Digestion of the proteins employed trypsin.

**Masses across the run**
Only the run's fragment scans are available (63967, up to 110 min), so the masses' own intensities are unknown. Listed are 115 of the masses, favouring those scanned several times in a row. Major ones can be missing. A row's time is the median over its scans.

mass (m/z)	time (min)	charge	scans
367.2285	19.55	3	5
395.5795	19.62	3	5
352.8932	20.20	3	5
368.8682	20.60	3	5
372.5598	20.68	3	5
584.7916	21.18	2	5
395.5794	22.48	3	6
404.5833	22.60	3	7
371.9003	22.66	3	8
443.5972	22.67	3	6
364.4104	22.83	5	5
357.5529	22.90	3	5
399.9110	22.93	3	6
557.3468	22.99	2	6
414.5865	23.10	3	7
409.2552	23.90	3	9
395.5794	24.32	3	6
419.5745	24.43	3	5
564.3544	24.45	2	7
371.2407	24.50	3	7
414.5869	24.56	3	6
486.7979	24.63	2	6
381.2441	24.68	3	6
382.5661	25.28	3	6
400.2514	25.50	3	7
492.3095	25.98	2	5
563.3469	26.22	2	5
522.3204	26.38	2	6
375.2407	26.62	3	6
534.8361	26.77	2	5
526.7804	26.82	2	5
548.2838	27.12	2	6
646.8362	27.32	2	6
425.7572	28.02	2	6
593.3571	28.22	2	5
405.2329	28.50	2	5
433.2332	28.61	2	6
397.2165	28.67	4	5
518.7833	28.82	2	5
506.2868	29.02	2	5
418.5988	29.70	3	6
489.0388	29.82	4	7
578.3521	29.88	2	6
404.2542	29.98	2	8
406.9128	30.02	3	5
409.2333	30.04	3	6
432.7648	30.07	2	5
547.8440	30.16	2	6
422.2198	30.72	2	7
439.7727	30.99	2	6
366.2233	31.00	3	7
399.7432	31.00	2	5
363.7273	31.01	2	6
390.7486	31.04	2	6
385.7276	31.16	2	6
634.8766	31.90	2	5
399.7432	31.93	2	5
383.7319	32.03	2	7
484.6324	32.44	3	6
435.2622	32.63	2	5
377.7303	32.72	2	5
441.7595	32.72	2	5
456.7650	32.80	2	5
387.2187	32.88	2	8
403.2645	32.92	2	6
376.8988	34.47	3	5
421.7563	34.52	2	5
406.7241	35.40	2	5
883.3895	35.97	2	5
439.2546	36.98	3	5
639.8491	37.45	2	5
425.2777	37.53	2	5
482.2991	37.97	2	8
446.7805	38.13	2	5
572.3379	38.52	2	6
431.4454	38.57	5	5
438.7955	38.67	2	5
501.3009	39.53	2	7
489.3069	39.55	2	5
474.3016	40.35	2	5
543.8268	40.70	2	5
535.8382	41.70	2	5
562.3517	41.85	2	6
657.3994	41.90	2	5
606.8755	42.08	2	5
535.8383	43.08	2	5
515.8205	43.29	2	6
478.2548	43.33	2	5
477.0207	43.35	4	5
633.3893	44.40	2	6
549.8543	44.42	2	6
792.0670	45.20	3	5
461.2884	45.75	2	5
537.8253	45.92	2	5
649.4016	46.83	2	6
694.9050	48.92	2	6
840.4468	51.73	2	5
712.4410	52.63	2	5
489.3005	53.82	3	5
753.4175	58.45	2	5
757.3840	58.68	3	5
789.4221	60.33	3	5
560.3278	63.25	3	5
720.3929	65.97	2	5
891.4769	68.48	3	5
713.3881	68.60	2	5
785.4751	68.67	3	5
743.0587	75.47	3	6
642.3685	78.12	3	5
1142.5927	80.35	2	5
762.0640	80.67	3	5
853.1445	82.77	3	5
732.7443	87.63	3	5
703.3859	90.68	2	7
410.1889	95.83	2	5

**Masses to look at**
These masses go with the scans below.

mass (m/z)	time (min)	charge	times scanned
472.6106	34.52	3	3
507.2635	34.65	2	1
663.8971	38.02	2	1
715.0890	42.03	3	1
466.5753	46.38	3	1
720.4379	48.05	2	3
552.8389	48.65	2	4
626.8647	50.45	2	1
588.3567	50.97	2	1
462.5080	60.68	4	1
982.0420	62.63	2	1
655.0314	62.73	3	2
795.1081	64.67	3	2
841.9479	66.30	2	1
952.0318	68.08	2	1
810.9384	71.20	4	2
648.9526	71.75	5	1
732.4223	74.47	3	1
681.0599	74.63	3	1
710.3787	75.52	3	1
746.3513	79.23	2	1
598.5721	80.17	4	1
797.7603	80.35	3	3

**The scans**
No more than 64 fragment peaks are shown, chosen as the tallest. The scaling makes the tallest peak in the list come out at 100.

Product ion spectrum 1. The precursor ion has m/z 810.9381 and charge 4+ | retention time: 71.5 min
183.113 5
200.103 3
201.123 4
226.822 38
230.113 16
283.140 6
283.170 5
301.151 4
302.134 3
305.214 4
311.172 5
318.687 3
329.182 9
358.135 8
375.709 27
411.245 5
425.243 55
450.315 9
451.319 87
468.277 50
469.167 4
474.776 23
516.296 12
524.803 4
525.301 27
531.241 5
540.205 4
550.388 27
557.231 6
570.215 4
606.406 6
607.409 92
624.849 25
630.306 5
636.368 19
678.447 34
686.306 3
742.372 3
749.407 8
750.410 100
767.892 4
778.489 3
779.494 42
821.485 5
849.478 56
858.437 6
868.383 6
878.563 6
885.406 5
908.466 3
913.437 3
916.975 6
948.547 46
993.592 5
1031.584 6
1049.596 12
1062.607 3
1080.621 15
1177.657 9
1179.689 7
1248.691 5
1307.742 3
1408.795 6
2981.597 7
Annotated peaks:
451.32 → y(1) +K(+304.21)
550.39 → y(2) +V
607.41 → y(3) +G
678.45 → y(4) +A
779.49 → y(5) +T
878.56 → y(6) +V
993.59 → y(7) +D
1080.62 → y(8) +S
1179.69 → y(9) +V
1307.74 → y(10) +Q
1408.80 → y(11) +T
468.28 → b(1) +(+304.21)-Y
636.37 → b(3) +PA
750.41 → b(4) +N
849.48 → b(5) +V
948.55 → b(6) +V
1049.60 → b(7) +T
1177.66 → b(8) +Q
1248.69 → b(9) +A
1062.61 → y(8)-H2O
1031.58 → b(7)-H2O
821.49 → a(5)
183.11 → int. VT-H2O
200.10 → int. QA
201.12 → int. VT
230.11 → int. TQ
283.14 → int. PAN
301.15 → int. TQA
302.13 → int. VSD
311.17 → int. VTQ-H2O
329.18 → int. VTQ
358.14 → int. AGND
305.21 → intact tag
Sequences that fit:
* (+304.21)-YPANVVTQAGNDAQVTQVSDVTAGVK(+304.21) (confident)

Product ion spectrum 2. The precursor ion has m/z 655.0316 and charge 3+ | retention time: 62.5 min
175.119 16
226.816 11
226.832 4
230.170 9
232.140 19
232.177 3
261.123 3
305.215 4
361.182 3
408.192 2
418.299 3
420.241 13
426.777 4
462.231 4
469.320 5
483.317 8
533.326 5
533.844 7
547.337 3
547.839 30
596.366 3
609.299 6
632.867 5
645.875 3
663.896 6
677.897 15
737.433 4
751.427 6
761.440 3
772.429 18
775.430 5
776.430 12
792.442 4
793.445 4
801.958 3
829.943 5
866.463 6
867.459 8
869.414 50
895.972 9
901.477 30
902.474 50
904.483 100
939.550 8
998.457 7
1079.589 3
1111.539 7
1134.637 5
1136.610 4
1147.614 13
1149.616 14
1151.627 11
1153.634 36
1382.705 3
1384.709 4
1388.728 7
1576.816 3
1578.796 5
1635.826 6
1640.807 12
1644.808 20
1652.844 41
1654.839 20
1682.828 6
Annotated peaks:
175.12 → y(1) +R
232.14 → y(2) +G
361.18 → y(3) +E
462.23 → y(4) +T
609.30 → y(5) +F
869.41 → y(7) +PY
998.46 → y(8) +E
1111.54 → y(9) +L
772.43 → y(10)++ +K(+304.21)
420.24 → b(1) +(+304.21)-D
426.78 → b(2)++ +K(+304.21)
483.32 → b(3)++ +L
547.84 → b(4)++ +E
596.37 → b(5)++ +P
677.90 → b(6)++ +Y
751.43 → b(7)++ +F
801.96 → b(8)++ +T
793.45 → b(8)-NH3++
408.19 → int. PYF
305.22 → intact tag
Sequences that fit:
* (+304.21)-DK(+304.21)LEPYFTEGR (confident)

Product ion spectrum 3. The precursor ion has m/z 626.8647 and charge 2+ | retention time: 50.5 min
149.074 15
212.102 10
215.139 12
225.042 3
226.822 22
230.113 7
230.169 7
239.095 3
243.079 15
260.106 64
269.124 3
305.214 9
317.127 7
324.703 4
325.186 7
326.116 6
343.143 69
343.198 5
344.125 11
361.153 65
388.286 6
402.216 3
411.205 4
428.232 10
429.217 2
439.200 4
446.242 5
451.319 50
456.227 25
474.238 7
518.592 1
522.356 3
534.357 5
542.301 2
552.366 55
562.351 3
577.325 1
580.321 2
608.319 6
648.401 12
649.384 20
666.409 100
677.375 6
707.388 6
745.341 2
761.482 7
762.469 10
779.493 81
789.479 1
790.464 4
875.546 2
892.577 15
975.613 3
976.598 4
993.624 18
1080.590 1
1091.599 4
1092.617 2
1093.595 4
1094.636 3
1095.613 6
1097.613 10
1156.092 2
Annotated peaks:
451.32 → y(1) +K(+304.21)
552.37 → y(2) +T
666.41 → y(3) +N
779.49 → y(4) +I
892.58 → y(5) +I
993.62 → y(6) +T
260.11 → b(2) +MQ
361.15 → b(3) +T
474.24 → b(4) +I
534.36 → y(2)-H2O
648.40 → y(3)-H2O
649.38 → y(3)-NH3
761.48 → y(4)-H2O
762.47 → y(4)-NH3
875.55 → y(5)-NH3
975.61 → y(6)-H2O
976.60 → y(6)-NH3
243.08 → b(2)-NH3
343.14 → b(3)-H2O
344.13 → b(3)-NH3
456.23 → b(4)-H2O
446.24 → a(4)
212.10 → int. QT-H2O
215.14 → int. TI
230.11 → int. QT
325.19 → int. QTI-H2O
343.20 → int. QTI
305.21 → intact tag
Sequences that fit:
* MQTIINTK(+304.21) (confident)

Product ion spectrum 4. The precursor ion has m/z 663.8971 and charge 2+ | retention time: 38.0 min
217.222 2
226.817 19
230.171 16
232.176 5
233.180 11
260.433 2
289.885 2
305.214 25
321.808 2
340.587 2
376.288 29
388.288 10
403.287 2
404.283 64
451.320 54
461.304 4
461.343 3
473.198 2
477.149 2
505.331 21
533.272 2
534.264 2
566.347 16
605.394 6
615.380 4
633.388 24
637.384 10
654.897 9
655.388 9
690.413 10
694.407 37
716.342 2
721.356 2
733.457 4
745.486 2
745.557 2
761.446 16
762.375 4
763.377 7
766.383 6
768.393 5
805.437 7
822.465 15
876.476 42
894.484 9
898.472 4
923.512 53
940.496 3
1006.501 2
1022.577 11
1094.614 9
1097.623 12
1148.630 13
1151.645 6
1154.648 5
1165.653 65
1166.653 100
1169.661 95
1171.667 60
Annotated peaks:
451.32 → y(1) +K(+304.21)
566.35 → y(2) +D
637.38 → y(3) +A
694.41 → y(4) +G
822.47 → y(5) +Q
923.51 → y(6) +T
404.28 → b(1) +(+304.21)-V
505.33 → b(2) +T
633.39 → b(3) +Q
690.41 → b(4) +G
761.45 → b(5) +A
876.48 → b(6) +D
805.44 → y(5)-NH3
615.38 → b(3)-H2O
376.29 → a(1)
605.39 → a(3)
733.46 → a(5)
654.90 → precursor-H2O++
655.39 → precursor-NH3++
305.21 → intact tag
Sequences that fit:
* (+304.21)-VTQGADK(+304.21) (confident)

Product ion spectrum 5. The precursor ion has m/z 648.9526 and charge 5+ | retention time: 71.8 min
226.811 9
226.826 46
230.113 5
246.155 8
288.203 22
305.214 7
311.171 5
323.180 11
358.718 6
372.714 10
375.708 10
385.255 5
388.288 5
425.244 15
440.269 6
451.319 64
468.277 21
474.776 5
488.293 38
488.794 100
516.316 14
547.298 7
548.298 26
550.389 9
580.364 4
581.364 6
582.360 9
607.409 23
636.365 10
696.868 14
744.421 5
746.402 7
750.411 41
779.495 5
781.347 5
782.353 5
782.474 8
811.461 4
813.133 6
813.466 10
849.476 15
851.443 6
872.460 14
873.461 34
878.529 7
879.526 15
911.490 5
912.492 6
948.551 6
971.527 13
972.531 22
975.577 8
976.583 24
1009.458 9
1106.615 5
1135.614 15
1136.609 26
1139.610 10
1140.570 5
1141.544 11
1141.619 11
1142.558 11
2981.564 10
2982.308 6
Same neutral mass as scan 1, in a different charge state and at about the same time. Recurring here: that scan's b(3), b(4), b(5), b(6), y(1), y(2), y(3) and y(5).
Annotated peaks:
451.32 → y(1) +K(+304.21)
550.39 → y(2) +V
607.41 → y(3) +G
779.50 → y(5) +TA
911.49 → y(15)++
468.28 → b(1) +(+304.21)-Y
636.37 → b(3) +PA
750.41 → b(4) +N
849.48 → b(5) +V
948.55 → b(6) +V
975.58 → y(7)-H2O
488.29 → y(7)-H2O++
230.11 → int. TQ
305.21 → intact tag
Sequences that fit:
* (+304.21)-YPANVVTQAGNDAQVTQVSDVTAGVK(+304.21) (fairly confident)

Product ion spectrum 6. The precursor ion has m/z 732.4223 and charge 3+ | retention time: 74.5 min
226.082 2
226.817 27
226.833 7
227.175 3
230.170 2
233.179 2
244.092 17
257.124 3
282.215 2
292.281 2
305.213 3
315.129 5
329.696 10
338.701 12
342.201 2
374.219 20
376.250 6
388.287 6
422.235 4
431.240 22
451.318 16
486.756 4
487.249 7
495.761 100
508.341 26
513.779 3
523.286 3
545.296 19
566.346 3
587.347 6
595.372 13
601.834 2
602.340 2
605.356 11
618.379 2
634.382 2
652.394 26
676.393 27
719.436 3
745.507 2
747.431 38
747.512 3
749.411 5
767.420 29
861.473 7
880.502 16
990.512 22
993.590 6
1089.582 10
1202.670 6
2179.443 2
Annotated peaks:
451.32 → y(1) +K(+304.21)
508.34 → y(2) +G
595.37 → y(3) +S
652.39 → y(4) +G
767.42 → y(5) +D
880.50 → y(6) +L
993.59 → y(7) +L
376.25 → b(1) +(+304.21)-A
605.36 → b(4) +AGT
676.39 → b(5) +A
747.43 → b(6) +A
861.47 → b(7) +N
990.51 → b(8) +E
1089.58 → b(9) +V
1202.67 → b(10) +L
634.38 → y(4)-H2O
749.41 → y(5)-H2O
587.35 → b(4)-H2O
719.44 → a(6)
226.08 → int. NE-H2O
227.18 → int. LL
244.09 → int. NE
257.12 → int. AAN
315.13 → int. ANE
342.20 → int. EVL
305.21 → intact tag
Sequences that fit:
* (+304.21)-AAGTAANEVLLLDGSGK(+304.21) (confident)

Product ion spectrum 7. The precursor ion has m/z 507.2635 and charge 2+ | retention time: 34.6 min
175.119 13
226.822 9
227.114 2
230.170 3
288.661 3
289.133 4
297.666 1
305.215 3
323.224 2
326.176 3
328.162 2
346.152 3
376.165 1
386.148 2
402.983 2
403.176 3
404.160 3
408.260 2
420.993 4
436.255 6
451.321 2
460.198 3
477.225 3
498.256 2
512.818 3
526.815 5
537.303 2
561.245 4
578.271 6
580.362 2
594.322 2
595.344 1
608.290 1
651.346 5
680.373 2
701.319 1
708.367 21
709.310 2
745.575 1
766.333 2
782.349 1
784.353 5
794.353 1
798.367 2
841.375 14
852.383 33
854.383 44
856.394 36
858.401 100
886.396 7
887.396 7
Annotated peaks:
175.12 → y(1) +R
477.23 → y(5)
578.27 → y(6) +T
436.26 → b(1) +(+304.21)-M
537.30 → b(2) +T
594.32 → b(3) +G
651.35 → b(4) +G
708.37 → b(5) +G
289.13 → y(2)-NH3
346.15 → y(3)-NH3
403.18 → y(4)-NH3
460.20 → y(5)-NH3
561.25 → y(6)-NH3
408.26 → a(1)
680.37 → a(5)
498.26 → precursor-H2O++
305.22 → intact tag
Sequences that fit:
* (+304.21)-MTGGGMR (confident)

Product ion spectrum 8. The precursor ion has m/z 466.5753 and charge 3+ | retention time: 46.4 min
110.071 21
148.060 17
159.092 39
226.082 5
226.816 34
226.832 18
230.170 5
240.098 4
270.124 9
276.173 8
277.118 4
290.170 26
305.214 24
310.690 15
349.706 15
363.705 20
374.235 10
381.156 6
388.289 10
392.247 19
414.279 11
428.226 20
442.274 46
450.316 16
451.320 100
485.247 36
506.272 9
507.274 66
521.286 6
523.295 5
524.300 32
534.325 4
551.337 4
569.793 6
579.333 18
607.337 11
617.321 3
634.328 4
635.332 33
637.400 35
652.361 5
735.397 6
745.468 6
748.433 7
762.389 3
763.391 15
Annotated peaks: none
Sequences that fit: unidentified

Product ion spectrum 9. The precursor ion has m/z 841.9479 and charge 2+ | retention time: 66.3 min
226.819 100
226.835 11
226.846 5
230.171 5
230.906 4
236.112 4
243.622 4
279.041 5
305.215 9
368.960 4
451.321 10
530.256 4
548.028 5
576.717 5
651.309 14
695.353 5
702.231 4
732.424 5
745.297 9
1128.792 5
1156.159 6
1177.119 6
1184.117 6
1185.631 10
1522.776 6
Annotated peaks: none
Sequences that fit: unidentified

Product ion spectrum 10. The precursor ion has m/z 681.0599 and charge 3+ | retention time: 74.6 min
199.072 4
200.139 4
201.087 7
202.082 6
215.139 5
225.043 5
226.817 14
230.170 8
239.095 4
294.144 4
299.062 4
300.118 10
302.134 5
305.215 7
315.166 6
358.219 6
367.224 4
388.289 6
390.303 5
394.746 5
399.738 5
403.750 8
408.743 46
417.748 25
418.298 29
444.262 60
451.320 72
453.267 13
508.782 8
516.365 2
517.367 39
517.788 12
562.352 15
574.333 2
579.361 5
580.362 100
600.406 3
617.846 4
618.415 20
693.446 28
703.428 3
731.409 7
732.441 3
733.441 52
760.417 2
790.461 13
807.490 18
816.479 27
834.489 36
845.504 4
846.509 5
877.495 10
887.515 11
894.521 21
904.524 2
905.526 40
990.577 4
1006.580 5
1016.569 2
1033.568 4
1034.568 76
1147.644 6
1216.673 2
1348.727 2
Annotated peaks:
451.32 → y(1) +K(+304.21)
580.36 → y(2) +E
693.45 → y(3) +L
807.49 → y(4) +N
894.52 → y(5) +S
418.30 → b(1) +(+304.21)-I
517.37 → b(2) +V
618.42 → b(3) +T
733.44 → b(4) +D
834.49 → b(5) +T
905.53 → b(6) +A
1034.57 → b(7) +E
1147.64 → b(8) +L
1348.73 → b(10) +SN
562.35 → y(2)-H2O
790.46 → y(4)-NH3
877.50 → y(5)-NH3
990.58 → y(6)-NH3
600.41 → b(3)-H2O
816.48 → b(5)-H2O
887.52 → b(6)-H2O
1216.67 → b(9)-H2O
390.30 → a(1)
1006.58 → a(7)
201.09 → int. AE
202.08 → int. SN
302.13 → int. TAE
315.17 → int. LSN
305.22 → intact tag
Sequences that fit:
* (+304.21)-IVTDTAELSNLEK(+304.21) (confident)

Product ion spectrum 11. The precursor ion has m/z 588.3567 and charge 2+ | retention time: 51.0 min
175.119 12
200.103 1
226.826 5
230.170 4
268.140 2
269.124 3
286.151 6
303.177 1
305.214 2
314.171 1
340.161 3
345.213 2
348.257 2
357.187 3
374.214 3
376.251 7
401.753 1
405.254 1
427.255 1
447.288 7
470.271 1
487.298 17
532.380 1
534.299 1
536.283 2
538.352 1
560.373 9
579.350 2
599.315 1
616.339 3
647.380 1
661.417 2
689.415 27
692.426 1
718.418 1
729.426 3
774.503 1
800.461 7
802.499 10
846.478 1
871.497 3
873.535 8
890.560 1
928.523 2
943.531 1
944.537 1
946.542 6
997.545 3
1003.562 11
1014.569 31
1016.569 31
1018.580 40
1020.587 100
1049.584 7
Annotated peaks:
175.12 → y(1) +R
303.18 → y(2) +Q
374.21 → y(3) +A
487.30 → y(4) +L
616.34 → y(5) +E
729.43 → y(6) +I
800.46 → y(7) +A
376.25 → b(1) +(+304.21)-A
447.29 → b(2) +A
560.37 → b(3) +I
689.42 → b(4) +E
802.50 → b(5) +L
873.54 → b(6) +A
286.15 → y(2)-NH3
357.19 → y(3)-NH3
470.27 → y(4)-NH3
599.32 → y(5)-NH3
348.26 → a(1)
532.38 → a(3)
661.42 → a(4)
774.50 → a(5)
579.35 → precursor-H2O++
314.17 → int. AIE
427.26 → int. AIEL
305.21 → intact tag
Sequences that fit:
* (+304.21)-AAIELAQR (confident)

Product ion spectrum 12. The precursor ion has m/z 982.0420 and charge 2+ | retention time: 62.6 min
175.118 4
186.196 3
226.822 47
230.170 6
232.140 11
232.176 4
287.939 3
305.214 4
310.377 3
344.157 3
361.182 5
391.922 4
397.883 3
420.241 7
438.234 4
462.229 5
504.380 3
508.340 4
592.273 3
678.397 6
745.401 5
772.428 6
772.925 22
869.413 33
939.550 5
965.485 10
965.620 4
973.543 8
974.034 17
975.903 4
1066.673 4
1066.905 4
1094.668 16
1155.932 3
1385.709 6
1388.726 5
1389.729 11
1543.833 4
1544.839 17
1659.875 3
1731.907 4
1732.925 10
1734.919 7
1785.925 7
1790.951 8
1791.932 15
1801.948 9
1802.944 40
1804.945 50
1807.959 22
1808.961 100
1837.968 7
Same neutral mass as scan 2, in a different charge state and at about the same time. The peaks in common include that scan's b(1), y(1), y(2), y(3), y(4), y(7) and y(10)++.
Annotated peaks:
175.12 → y(1) +R
232.14 → y(2) +G
361.18 → y(3) +E
462.23 → y(4) +T
869.41 → y(7) +PYF
1543.83 → y(10) +K(+304.21)LE
772.43 → y(10)++
420.24 → b(1) +(+304.21)-D
965.62 → b(3) +K(+304.21)L
1094.67 → b(4) +E
344.16 → y(3)-NH3
592.27 → y(5)-NH3
1066.67 → a(4)
305.21 → intact tag
Sequences that fit:
* (+304.21)-DK(+304.21)LEPYFTEGR (confident)

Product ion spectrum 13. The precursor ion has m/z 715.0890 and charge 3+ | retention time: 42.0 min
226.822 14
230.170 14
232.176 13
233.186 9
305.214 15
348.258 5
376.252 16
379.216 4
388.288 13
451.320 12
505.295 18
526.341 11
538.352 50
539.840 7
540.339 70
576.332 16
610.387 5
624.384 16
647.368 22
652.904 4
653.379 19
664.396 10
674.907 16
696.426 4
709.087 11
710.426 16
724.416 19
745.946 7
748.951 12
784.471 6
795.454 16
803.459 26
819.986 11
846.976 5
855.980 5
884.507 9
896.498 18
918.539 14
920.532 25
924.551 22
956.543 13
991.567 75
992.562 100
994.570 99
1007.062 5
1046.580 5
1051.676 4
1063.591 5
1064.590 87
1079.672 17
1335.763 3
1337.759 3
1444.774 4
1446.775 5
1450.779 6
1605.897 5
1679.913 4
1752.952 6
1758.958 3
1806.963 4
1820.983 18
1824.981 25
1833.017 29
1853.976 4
Annotated peaks:
451.32 → y(1) +K(+304.21)
538.35 → y(2) +S
653.38 → y(3) +D
724.42 → y(4) +A
795.45 → y(5) +A
896.50 → y(6) +T
1064.59 → y(8) +PA
748.95 → y(9)++ +K(+304.21)
784.47 → y(10)++ +A
819.99 → y(11)++ +A
884.51 → y(12)++ +E
376.25 → b(1) +(+304.21)-A
505.30 → b(2) +E
576.33 → b(3) +A
647.37 → b(4) +A
1079.67 → b(5) +K(+304.21)
540.34 → b(5)++
624.38 → b(7)++ +PA
674.91 → b(8)++ +T
710.43 → b(9)++ +A
745.95 → b(10)++ +A
1605.90 → b(11) +D
803.46 → b(11)++
846.98 → b(12)++ +S
1046.58 → y(8)-H2O
348.26 → a(1)
1051.68 → a(5)
709.09 → precursor-H2O+++
305.21 → intact tag
Sequences that fit:
* (+304.21)-AEAAK(+304.21)PATAADSK(+304.21) (confident)

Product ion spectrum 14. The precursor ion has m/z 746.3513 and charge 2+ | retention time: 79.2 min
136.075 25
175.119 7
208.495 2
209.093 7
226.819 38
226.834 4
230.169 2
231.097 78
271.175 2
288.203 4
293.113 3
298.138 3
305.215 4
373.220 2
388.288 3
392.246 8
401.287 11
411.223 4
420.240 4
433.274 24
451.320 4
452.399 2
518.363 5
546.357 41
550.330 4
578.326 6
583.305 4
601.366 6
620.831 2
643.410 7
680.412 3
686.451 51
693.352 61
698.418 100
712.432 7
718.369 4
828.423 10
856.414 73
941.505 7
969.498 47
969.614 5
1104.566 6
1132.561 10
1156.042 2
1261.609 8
Annotated peaks:
231.10 → y(2) +PD
392.25 → b(1) +(+304.21)-S
578.33 → b(2) +W
693.35 → b(3) +D
856.41 → b(4) +Y
969.50 → b(5) +L
1132.56 → b(6) +Y
1261.61 → b(7) +E
550.33 → a(2)
828.42 → a(4)
941.51 → a(5)
1104.57 → a(6)
293.11 → int. YE
136.08 → immonium Y
305.22 → intact tag
Sequences that fit:
* (+304.21)-SWDYLYEPD (confident)

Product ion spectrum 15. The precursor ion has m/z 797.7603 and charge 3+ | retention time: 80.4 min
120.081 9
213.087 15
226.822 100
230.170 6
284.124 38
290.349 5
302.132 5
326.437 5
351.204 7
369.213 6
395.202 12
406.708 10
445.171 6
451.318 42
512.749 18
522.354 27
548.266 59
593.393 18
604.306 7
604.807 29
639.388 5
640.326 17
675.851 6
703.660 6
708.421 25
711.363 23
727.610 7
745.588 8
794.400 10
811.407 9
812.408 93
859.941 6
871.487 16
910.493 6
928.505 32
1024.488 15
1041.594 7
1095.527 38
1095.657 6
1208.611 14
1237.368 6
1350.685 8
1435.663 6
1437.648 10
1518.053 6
Annotated peaks:
451.32 → y(1) +K(+304.21)
522.35 → y(2) +A
593.39 → y(3) +A
708.42 → y(4) +D
871.49 → y(5) +Y
928.51 → y(6) +G
1041.59 → y(7) +L
711.36 → b(3) +(+304.21)-YNE
812.41 → b(4) +T
1024.49 → b(6) +PD
1095.53 → b(7) +A
1208.61 → b(8) +L
1350.69 → b(10) +AA
910.49 → y(6)-H2O
794.40 → b(4)-H2O
213.09 → int. PD
284.12 → int. PDA
Sequences that fit:
* (+304.21)-YNETPDALAALGYDAAK(+304.21) (confident)

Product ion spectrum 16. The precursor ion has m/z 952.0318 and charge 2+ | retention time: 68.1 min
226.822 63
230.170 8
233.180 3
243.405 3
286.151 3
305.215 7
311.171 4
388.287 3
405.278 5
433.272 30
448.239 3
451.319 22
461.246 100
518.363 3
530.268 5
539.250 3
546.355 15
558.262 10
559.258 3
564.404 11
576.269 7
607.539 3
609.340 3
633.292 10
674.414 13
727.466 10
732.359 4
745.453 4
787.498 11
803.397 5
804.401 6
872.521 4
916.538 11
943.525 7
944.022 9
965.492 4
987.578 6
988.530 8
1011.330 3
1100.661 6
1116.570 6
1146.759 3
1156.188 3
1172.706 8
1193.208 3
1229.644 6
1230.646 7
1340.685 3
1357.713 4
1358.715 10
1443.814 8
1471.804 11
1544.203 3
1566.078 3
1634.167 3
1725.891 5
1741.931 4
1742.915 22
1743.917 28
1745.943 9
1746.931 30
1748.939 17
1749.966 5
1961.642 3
Annotated peaks:
461.25 → y(5)
576.27 → y(6) +N(+0.98)
633.29 → y(7) +G
732.36 → y(8) +V
803.40 → y(9) +A
1116.57 → y(12) +EAI
1229.64 → y(13) +I
1357.71 → y(14) +Q
433.27 → b(1) +(+304.21)-Q
546.36 → b(2) +I
674.41 → b(3) +Q
787.50 → b(4) +I
916.54 → b(5) +E
987.58 → b(6) +A
1100.66 → b(7) +I
286.15 → y(3)-NH3
558.26 → y(6)-H2O
1340.69 → y(14)-NH3
405.28 → a(1)
518.36 → a(2)
943.53 → precursor-NH3++
305.22 → intact tag
944.02 → precursor-NH3++ 13C
1230.65 → y(13) 13C
Sequences that fit:
* (+304.21)-QIQIEAIAVGN(+0.98)GTAGR (confident)

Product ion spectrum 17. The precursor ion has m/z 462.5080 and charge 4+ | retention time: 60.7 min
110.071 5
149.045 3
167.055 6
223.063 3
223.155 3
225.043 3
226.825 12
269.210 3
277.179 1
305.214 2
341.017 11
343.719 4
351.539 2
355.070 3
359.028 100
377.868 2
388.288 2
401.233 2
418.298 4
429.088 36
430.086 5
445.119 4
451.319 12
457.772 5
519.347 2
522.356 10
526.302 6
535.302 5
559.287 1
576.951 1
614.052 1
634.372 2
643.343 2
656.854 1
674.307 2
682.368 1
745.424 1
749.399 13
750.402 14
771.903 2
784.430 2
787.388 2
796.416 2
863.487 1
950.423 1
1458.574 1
Annotated peaks:
343.72 → y(5)++
401.23 → y(6)++ +D
457.77 → y(7)++ +I
526.30 → y(8)++ +H
656.85 → y(10)++ +FN
535.30 → b(2) +(+304.21)-TE
682.37 → b(3) +F
796.42 → b(4) +N
784.43 → y(6)-NH3
750.40 → b(10)-NH3++
110.07 → immonium H
305.21 → intact tag
Sequences that fit:
* (+304.21)-TEFNHIDEIIRR (confident)

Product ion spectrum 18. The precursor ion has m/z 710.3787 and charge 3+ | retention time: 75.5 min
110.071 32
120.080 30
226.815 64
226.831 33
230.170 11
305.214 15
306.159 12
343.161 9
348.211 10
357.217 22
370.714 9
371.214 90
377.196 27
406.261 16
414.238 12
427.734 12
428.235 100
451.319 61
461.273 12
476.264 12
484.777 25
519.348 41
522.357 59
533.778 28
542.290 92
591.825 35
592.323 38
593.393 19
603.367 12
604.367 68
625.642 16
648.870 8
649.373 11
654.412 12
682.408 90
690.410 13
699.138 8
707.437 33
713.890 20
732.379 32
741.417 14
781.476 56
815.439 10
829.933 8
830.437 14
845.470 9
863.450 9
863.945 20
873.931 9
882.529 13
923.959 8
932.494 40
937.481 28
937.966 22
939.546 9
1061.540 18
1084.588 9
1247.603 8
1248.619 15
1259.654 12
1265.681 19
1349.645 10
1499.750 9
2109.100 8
Annotated peaks:
306.16 → y(2) +MR
377.20 → y(3) +A
476.26 → y(4) +V
732.38 → y(6) +QQ
845.47 → y(7) +L
932.49 → y(8) +S
1061.54 → y(9) +E
1247.60 → y(11) +GE
406.26 → b(1) +(+304.21)-T
519.35 → b(2) +L
682.41 → b(3) +Y
781.48 → b(4) +V
882.53 → b(5) +T
939.55 → b(6) +G
654.41 → a(3)
305.21 → intact tag
Sequences that fit:
* (+304.21)-TLYVTGEESLQQVAMR (confident)

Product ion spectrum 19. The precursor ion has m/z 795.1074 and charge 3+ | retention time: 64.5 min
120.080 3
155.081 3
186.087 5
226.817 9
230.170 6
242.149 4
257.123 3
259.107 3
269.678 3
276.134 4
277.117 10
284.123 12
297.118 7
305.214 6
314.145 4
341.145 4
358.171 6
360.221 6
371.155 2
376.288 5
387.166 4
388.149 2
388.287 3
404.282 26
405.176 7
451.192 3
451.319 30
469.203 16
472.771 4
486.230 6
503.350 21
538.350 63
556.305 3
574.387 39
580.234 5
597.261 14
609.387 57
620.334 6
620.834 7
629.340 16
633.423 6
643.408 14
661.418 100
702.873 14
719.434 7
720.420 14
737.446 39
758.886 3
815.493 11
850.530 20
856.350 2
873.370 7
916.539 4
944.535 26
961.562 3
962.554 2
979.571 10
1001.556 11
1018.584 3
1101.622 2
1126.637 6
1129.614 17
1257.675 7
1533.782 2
Annotated peaks:
451.32 → y(1) +K(+304.21)
538.35 → y(2) +S
269.68 → y(2)++
609.39 → y(3) +A
737.45 → y(4) +Q
850.53 → y(5) +I
979.57 → y(6) +E
1126.64 → y(7) +F
404.28 → b(1) +(+304.21)-V
503.35 → b(2) +V
574.39 → b(3) +A
661.42 → b(4) +S
815.49 → b(6) +PG
944.54 → b(7) +Q(+0.98)
1001.56 → b(8) +G
1129.61 → b(9) +Q
1257.68 → b(10) +Q
1533.78 → b(12) +FE
719.43 → y(4)-H2O
720.42 → y(4)-NH3
360.22 → y(4)-H2O++
961.56 → y(6)-H2O
962.55 → y(6)-NH3
643.41 → b(4)-H2O
376.29 → a(1)
633.42 → a(4)
916.54 → a(7)
1101.62 → a(9)
155.08 → int. PG
186.09 → int. GQ
242.15 → int. IQ
257.12 → int. QQ
259.11 → int. FE-H2O
276.13 → int. QF
277.12 → int. FE
284.12 → int. PGQ(+0.98)
314.15 → int. GQQ
341.15 → int. PGQ(+0.98)G
371.16 → int. SPGQ(+0.98)
387.17 → int. QFE-H2O
405.18 → int. QFE
469.20 → int. PGQ(+0.98)GQ
597.26 → int. PGQ(+0.98)GQQ
120.08 → immonium F
305.21 → intact tag
Sequences that fit:
* (+304.21)-VVASPGQ(+0.98)GQQFEIQASK(+304.21) (confident)

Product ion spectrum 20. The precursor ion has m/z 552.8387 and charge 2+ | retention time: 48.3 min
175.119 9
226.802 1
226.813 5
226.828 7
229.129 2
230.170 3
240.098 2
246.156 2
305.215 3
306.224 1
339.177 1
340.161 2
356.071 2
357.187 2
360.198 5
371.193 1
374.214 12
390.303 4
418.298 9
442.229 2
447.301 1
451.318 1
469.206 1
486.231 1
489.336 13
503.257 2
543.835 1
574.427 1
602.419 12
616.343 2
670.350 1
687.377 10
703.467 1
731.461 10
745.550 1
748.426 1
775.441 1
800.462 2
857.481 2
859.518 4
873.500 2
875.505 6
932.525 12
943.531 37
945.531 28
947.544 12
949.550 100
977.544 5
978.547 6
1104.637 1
Annotated peaks:
175.12 → y(1) +R
246.16 → y(2) +A
374.21 → y(3) +Q
503.26 → y(4) +E
616.34 → y(5) +I
687.38 → y(6) +A
418.30 → b(1) +(+304.21)-I
489.34 → b(2) +A
602.42 → b(3) +I
731.46 → b(4) +E
859.52 → b(5) +Q
229.13 → y(2)-NH3
357.19 → y(3)-NH3
486.23 → y(4)-NH3
670.35 → y(6)-NH3
390.30 → a(1)
574.43 → a(3)
703.47 → a(4)
543.84 → precursor-H2O++
371.19 → int. IEQ
442.23 → int. AIEQ
305.22 → intact tag
Sequences that fit:
* (+304.21)-IAIEQAR (fairly confident)

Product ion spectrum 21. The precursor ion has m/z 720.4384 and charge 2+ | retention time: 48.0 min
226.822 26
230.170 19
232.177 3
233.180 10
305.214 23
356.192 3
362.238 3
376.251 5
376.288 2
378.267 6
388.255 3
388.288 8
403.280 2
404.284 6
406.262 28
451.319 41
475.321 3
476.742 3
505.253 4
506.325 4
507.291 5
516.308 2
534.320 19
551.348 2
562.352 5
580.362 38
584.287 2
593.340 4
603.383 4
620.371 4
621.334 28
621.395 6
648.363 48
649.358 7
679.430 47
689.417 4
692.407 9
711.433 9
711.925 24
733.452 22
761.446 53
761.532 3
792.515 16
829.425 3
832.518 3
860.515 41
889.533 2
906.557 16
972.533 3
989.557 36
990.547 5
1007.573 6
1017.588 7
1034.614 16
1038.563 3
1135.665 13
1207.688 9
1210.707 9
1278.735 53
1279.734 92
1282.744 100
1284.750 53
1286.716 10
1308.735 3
Annotated peaks:
451.32 → y(1) +K(+304.21)
580.36 → y(2) +E
679.43 → y(3) +V
792.52 → y(4) +I
906.56 → y(5) +N
1034.61 → y(6) +Q
406.26 → b(1) +(+304.21)-T
534.32 → b(2) +Q
648.36 → b(3) +N
761.45 → b(4) +I
860.52 → b(5) +V
989.56 → b(6) +E
562.35 → y(2)-H2O
889.53 → y(5)-NH3
1017.59 → y(6)-NH3
516.31 → b(2)-H2O
972.53 → b(6)-NH3
378.27 → a(1)
506.33 → a(2)
620.37 → a(3)
733.45 → a(4)
832.52 → a(5)
711.43 → precursor-H2O++
711.93 → precursor-NH3++
356.19 → int. QNI
305.21 → intact tag
Sequences that fit:
* (+304.21)-TQNIVEK(+304.21) (confident)

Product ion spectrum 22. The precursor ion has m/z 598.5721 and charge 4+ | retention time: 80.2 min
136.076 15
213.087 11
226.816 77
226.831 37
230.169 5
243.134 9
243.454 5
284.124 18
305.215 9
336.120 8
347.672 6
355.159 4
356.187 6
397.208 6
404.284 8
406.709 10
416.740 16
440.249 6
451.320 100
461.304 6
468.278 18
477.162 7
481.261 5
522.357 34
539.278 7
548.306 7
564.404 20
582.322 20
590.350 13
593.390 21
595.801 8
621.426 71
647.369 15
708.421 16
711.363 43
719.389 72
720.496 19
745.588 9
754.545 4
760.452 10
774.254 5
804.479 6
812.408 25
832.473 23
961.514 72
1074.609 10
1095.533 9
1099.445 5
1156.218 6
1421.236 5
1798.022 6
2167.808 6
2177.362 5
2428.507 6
The same neutral mass as scan 15, in a different charge state and at about the same time. Shared peaks include that scan's b(3), b(4), b(7), y(1), y(2), y(3) and y(4).
Annotated peaks:
451.32 → y(1) +K(+304.21)
522.36 → y(2) +A
593.39 → y(3) +A
708.42 → y(4) +D
468.28 → b(1) +(+304.21)-Y
582.32 → b(2) +N
711.36 → b(3) +E
812.41 → b(4) +T
1095.53 → b(7) +PDA
548.31 → y(8)-NH3++
284.12 → int. PDA
336.12 → int. GYD
397.21 → int. PDAL
539.28 → int. PDALAA
136.08 → immonium Y
305.22 → intact tag
Sequences that fit:
* (+304.21)-YNETPDALAALGYDAAK(+304.21) (confident)

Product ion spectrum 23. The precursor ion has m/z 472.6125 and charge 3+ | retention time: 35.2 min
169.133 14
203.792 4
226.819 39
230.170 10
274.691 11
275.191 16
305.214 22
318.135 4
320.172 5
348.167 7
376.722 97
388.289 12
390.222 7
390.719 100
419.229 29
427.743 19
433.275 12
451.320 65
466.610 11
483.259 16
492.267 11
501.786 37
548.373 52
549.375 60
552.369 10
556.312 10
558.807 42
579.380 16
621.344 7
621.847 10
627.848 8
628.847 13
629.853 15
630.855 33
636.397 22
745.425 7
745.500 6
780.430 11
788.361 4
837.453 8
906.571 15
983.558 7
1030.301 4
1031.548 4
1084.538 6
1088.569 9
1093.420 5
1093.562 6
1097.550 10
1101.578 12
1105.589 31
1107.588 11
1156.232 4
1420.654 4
Annotated peaks:
451.32 → y(1) +K(+304.21)
579.38 → y(2) +Q
636.40 → y(3) +G
983.56 → y(6) +LD(-18.01)H
433.28 → b(1) +(+304.21)-Q
780.43 → b(4) +LD(-18.01)H
390.72 → b(4)++
837.45 → b(5) +G
419.23 → b(5)++
483.26 → b(6)++ +Q
466.61 → precursor-H2O+++
348.17 → int. LD(-18.01)H
305.21 → intact tag
Sequences that fit:
* (+304.21)-QLD(-18.01)HGQK(+304.21) (fairly confident)

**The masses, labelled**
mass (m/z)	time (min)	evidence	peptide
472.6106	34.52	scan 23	(+304.21)-QLD(-18.01)HGQK(+304.21)
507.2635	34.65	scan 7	(+304.21)-MTGGGMR
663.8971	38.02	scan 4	(+304.21)-VTQGADK(+304.21)
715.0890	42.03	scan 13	(+304.21)-AEAAK(+304.21)PATAADSK(+304.21)
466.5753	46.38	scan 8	unlabelled
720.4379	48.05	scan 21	(+304.21)-TQNIVEK(+304.21)
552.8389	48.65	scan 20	(+304.21)-IAIEQAR
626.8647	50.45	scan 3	MQTIINTK(+304.21)
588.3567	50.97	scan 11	(+304.21)-AAIELAQR
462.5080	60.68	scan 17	(+304.21)-TEFNHIDEIIRR
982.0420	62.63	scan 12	(+304.21)-DK(+304.21)LEPYFTEGR
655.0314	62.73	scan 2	(+304.21)-DK(+304.21)LEPYFTEGR
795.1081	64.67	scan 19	(+304.21)-VVASPGQ(+0.98)GQQFEIQASK(+304.21)
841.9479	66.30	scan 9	unlabelled
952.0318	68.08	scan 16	(+304.21)-QIQIEAIAVGN(+0.98)GTAGR
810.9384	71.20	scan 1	(+304.21)-YPANVVTQAGNDAQVTQVSDVTAGVK(+304.21)
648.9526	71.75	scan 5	(+304.21)-YPANVVTQAGNDAQVTQVSDVTAGVK(+304.21)
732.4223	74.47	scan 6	(+304.21)-AAGTAANEVLLLDGSGK(+304.21)
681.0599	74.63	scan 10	(+304.21)-IVTDTAELSNLEK(+304.21)
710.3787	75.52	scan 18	(+304.21)-TLYVTGEESLQQVAMR
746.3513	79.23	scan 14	(+304.21)-SWDYLYEPD
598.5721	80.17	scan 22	(+304.21)-YNETPDALAALGYDAAK(+304.21)
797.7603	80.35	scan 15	(+304.21)-YNETPDALAALGYDAAK(+304.21)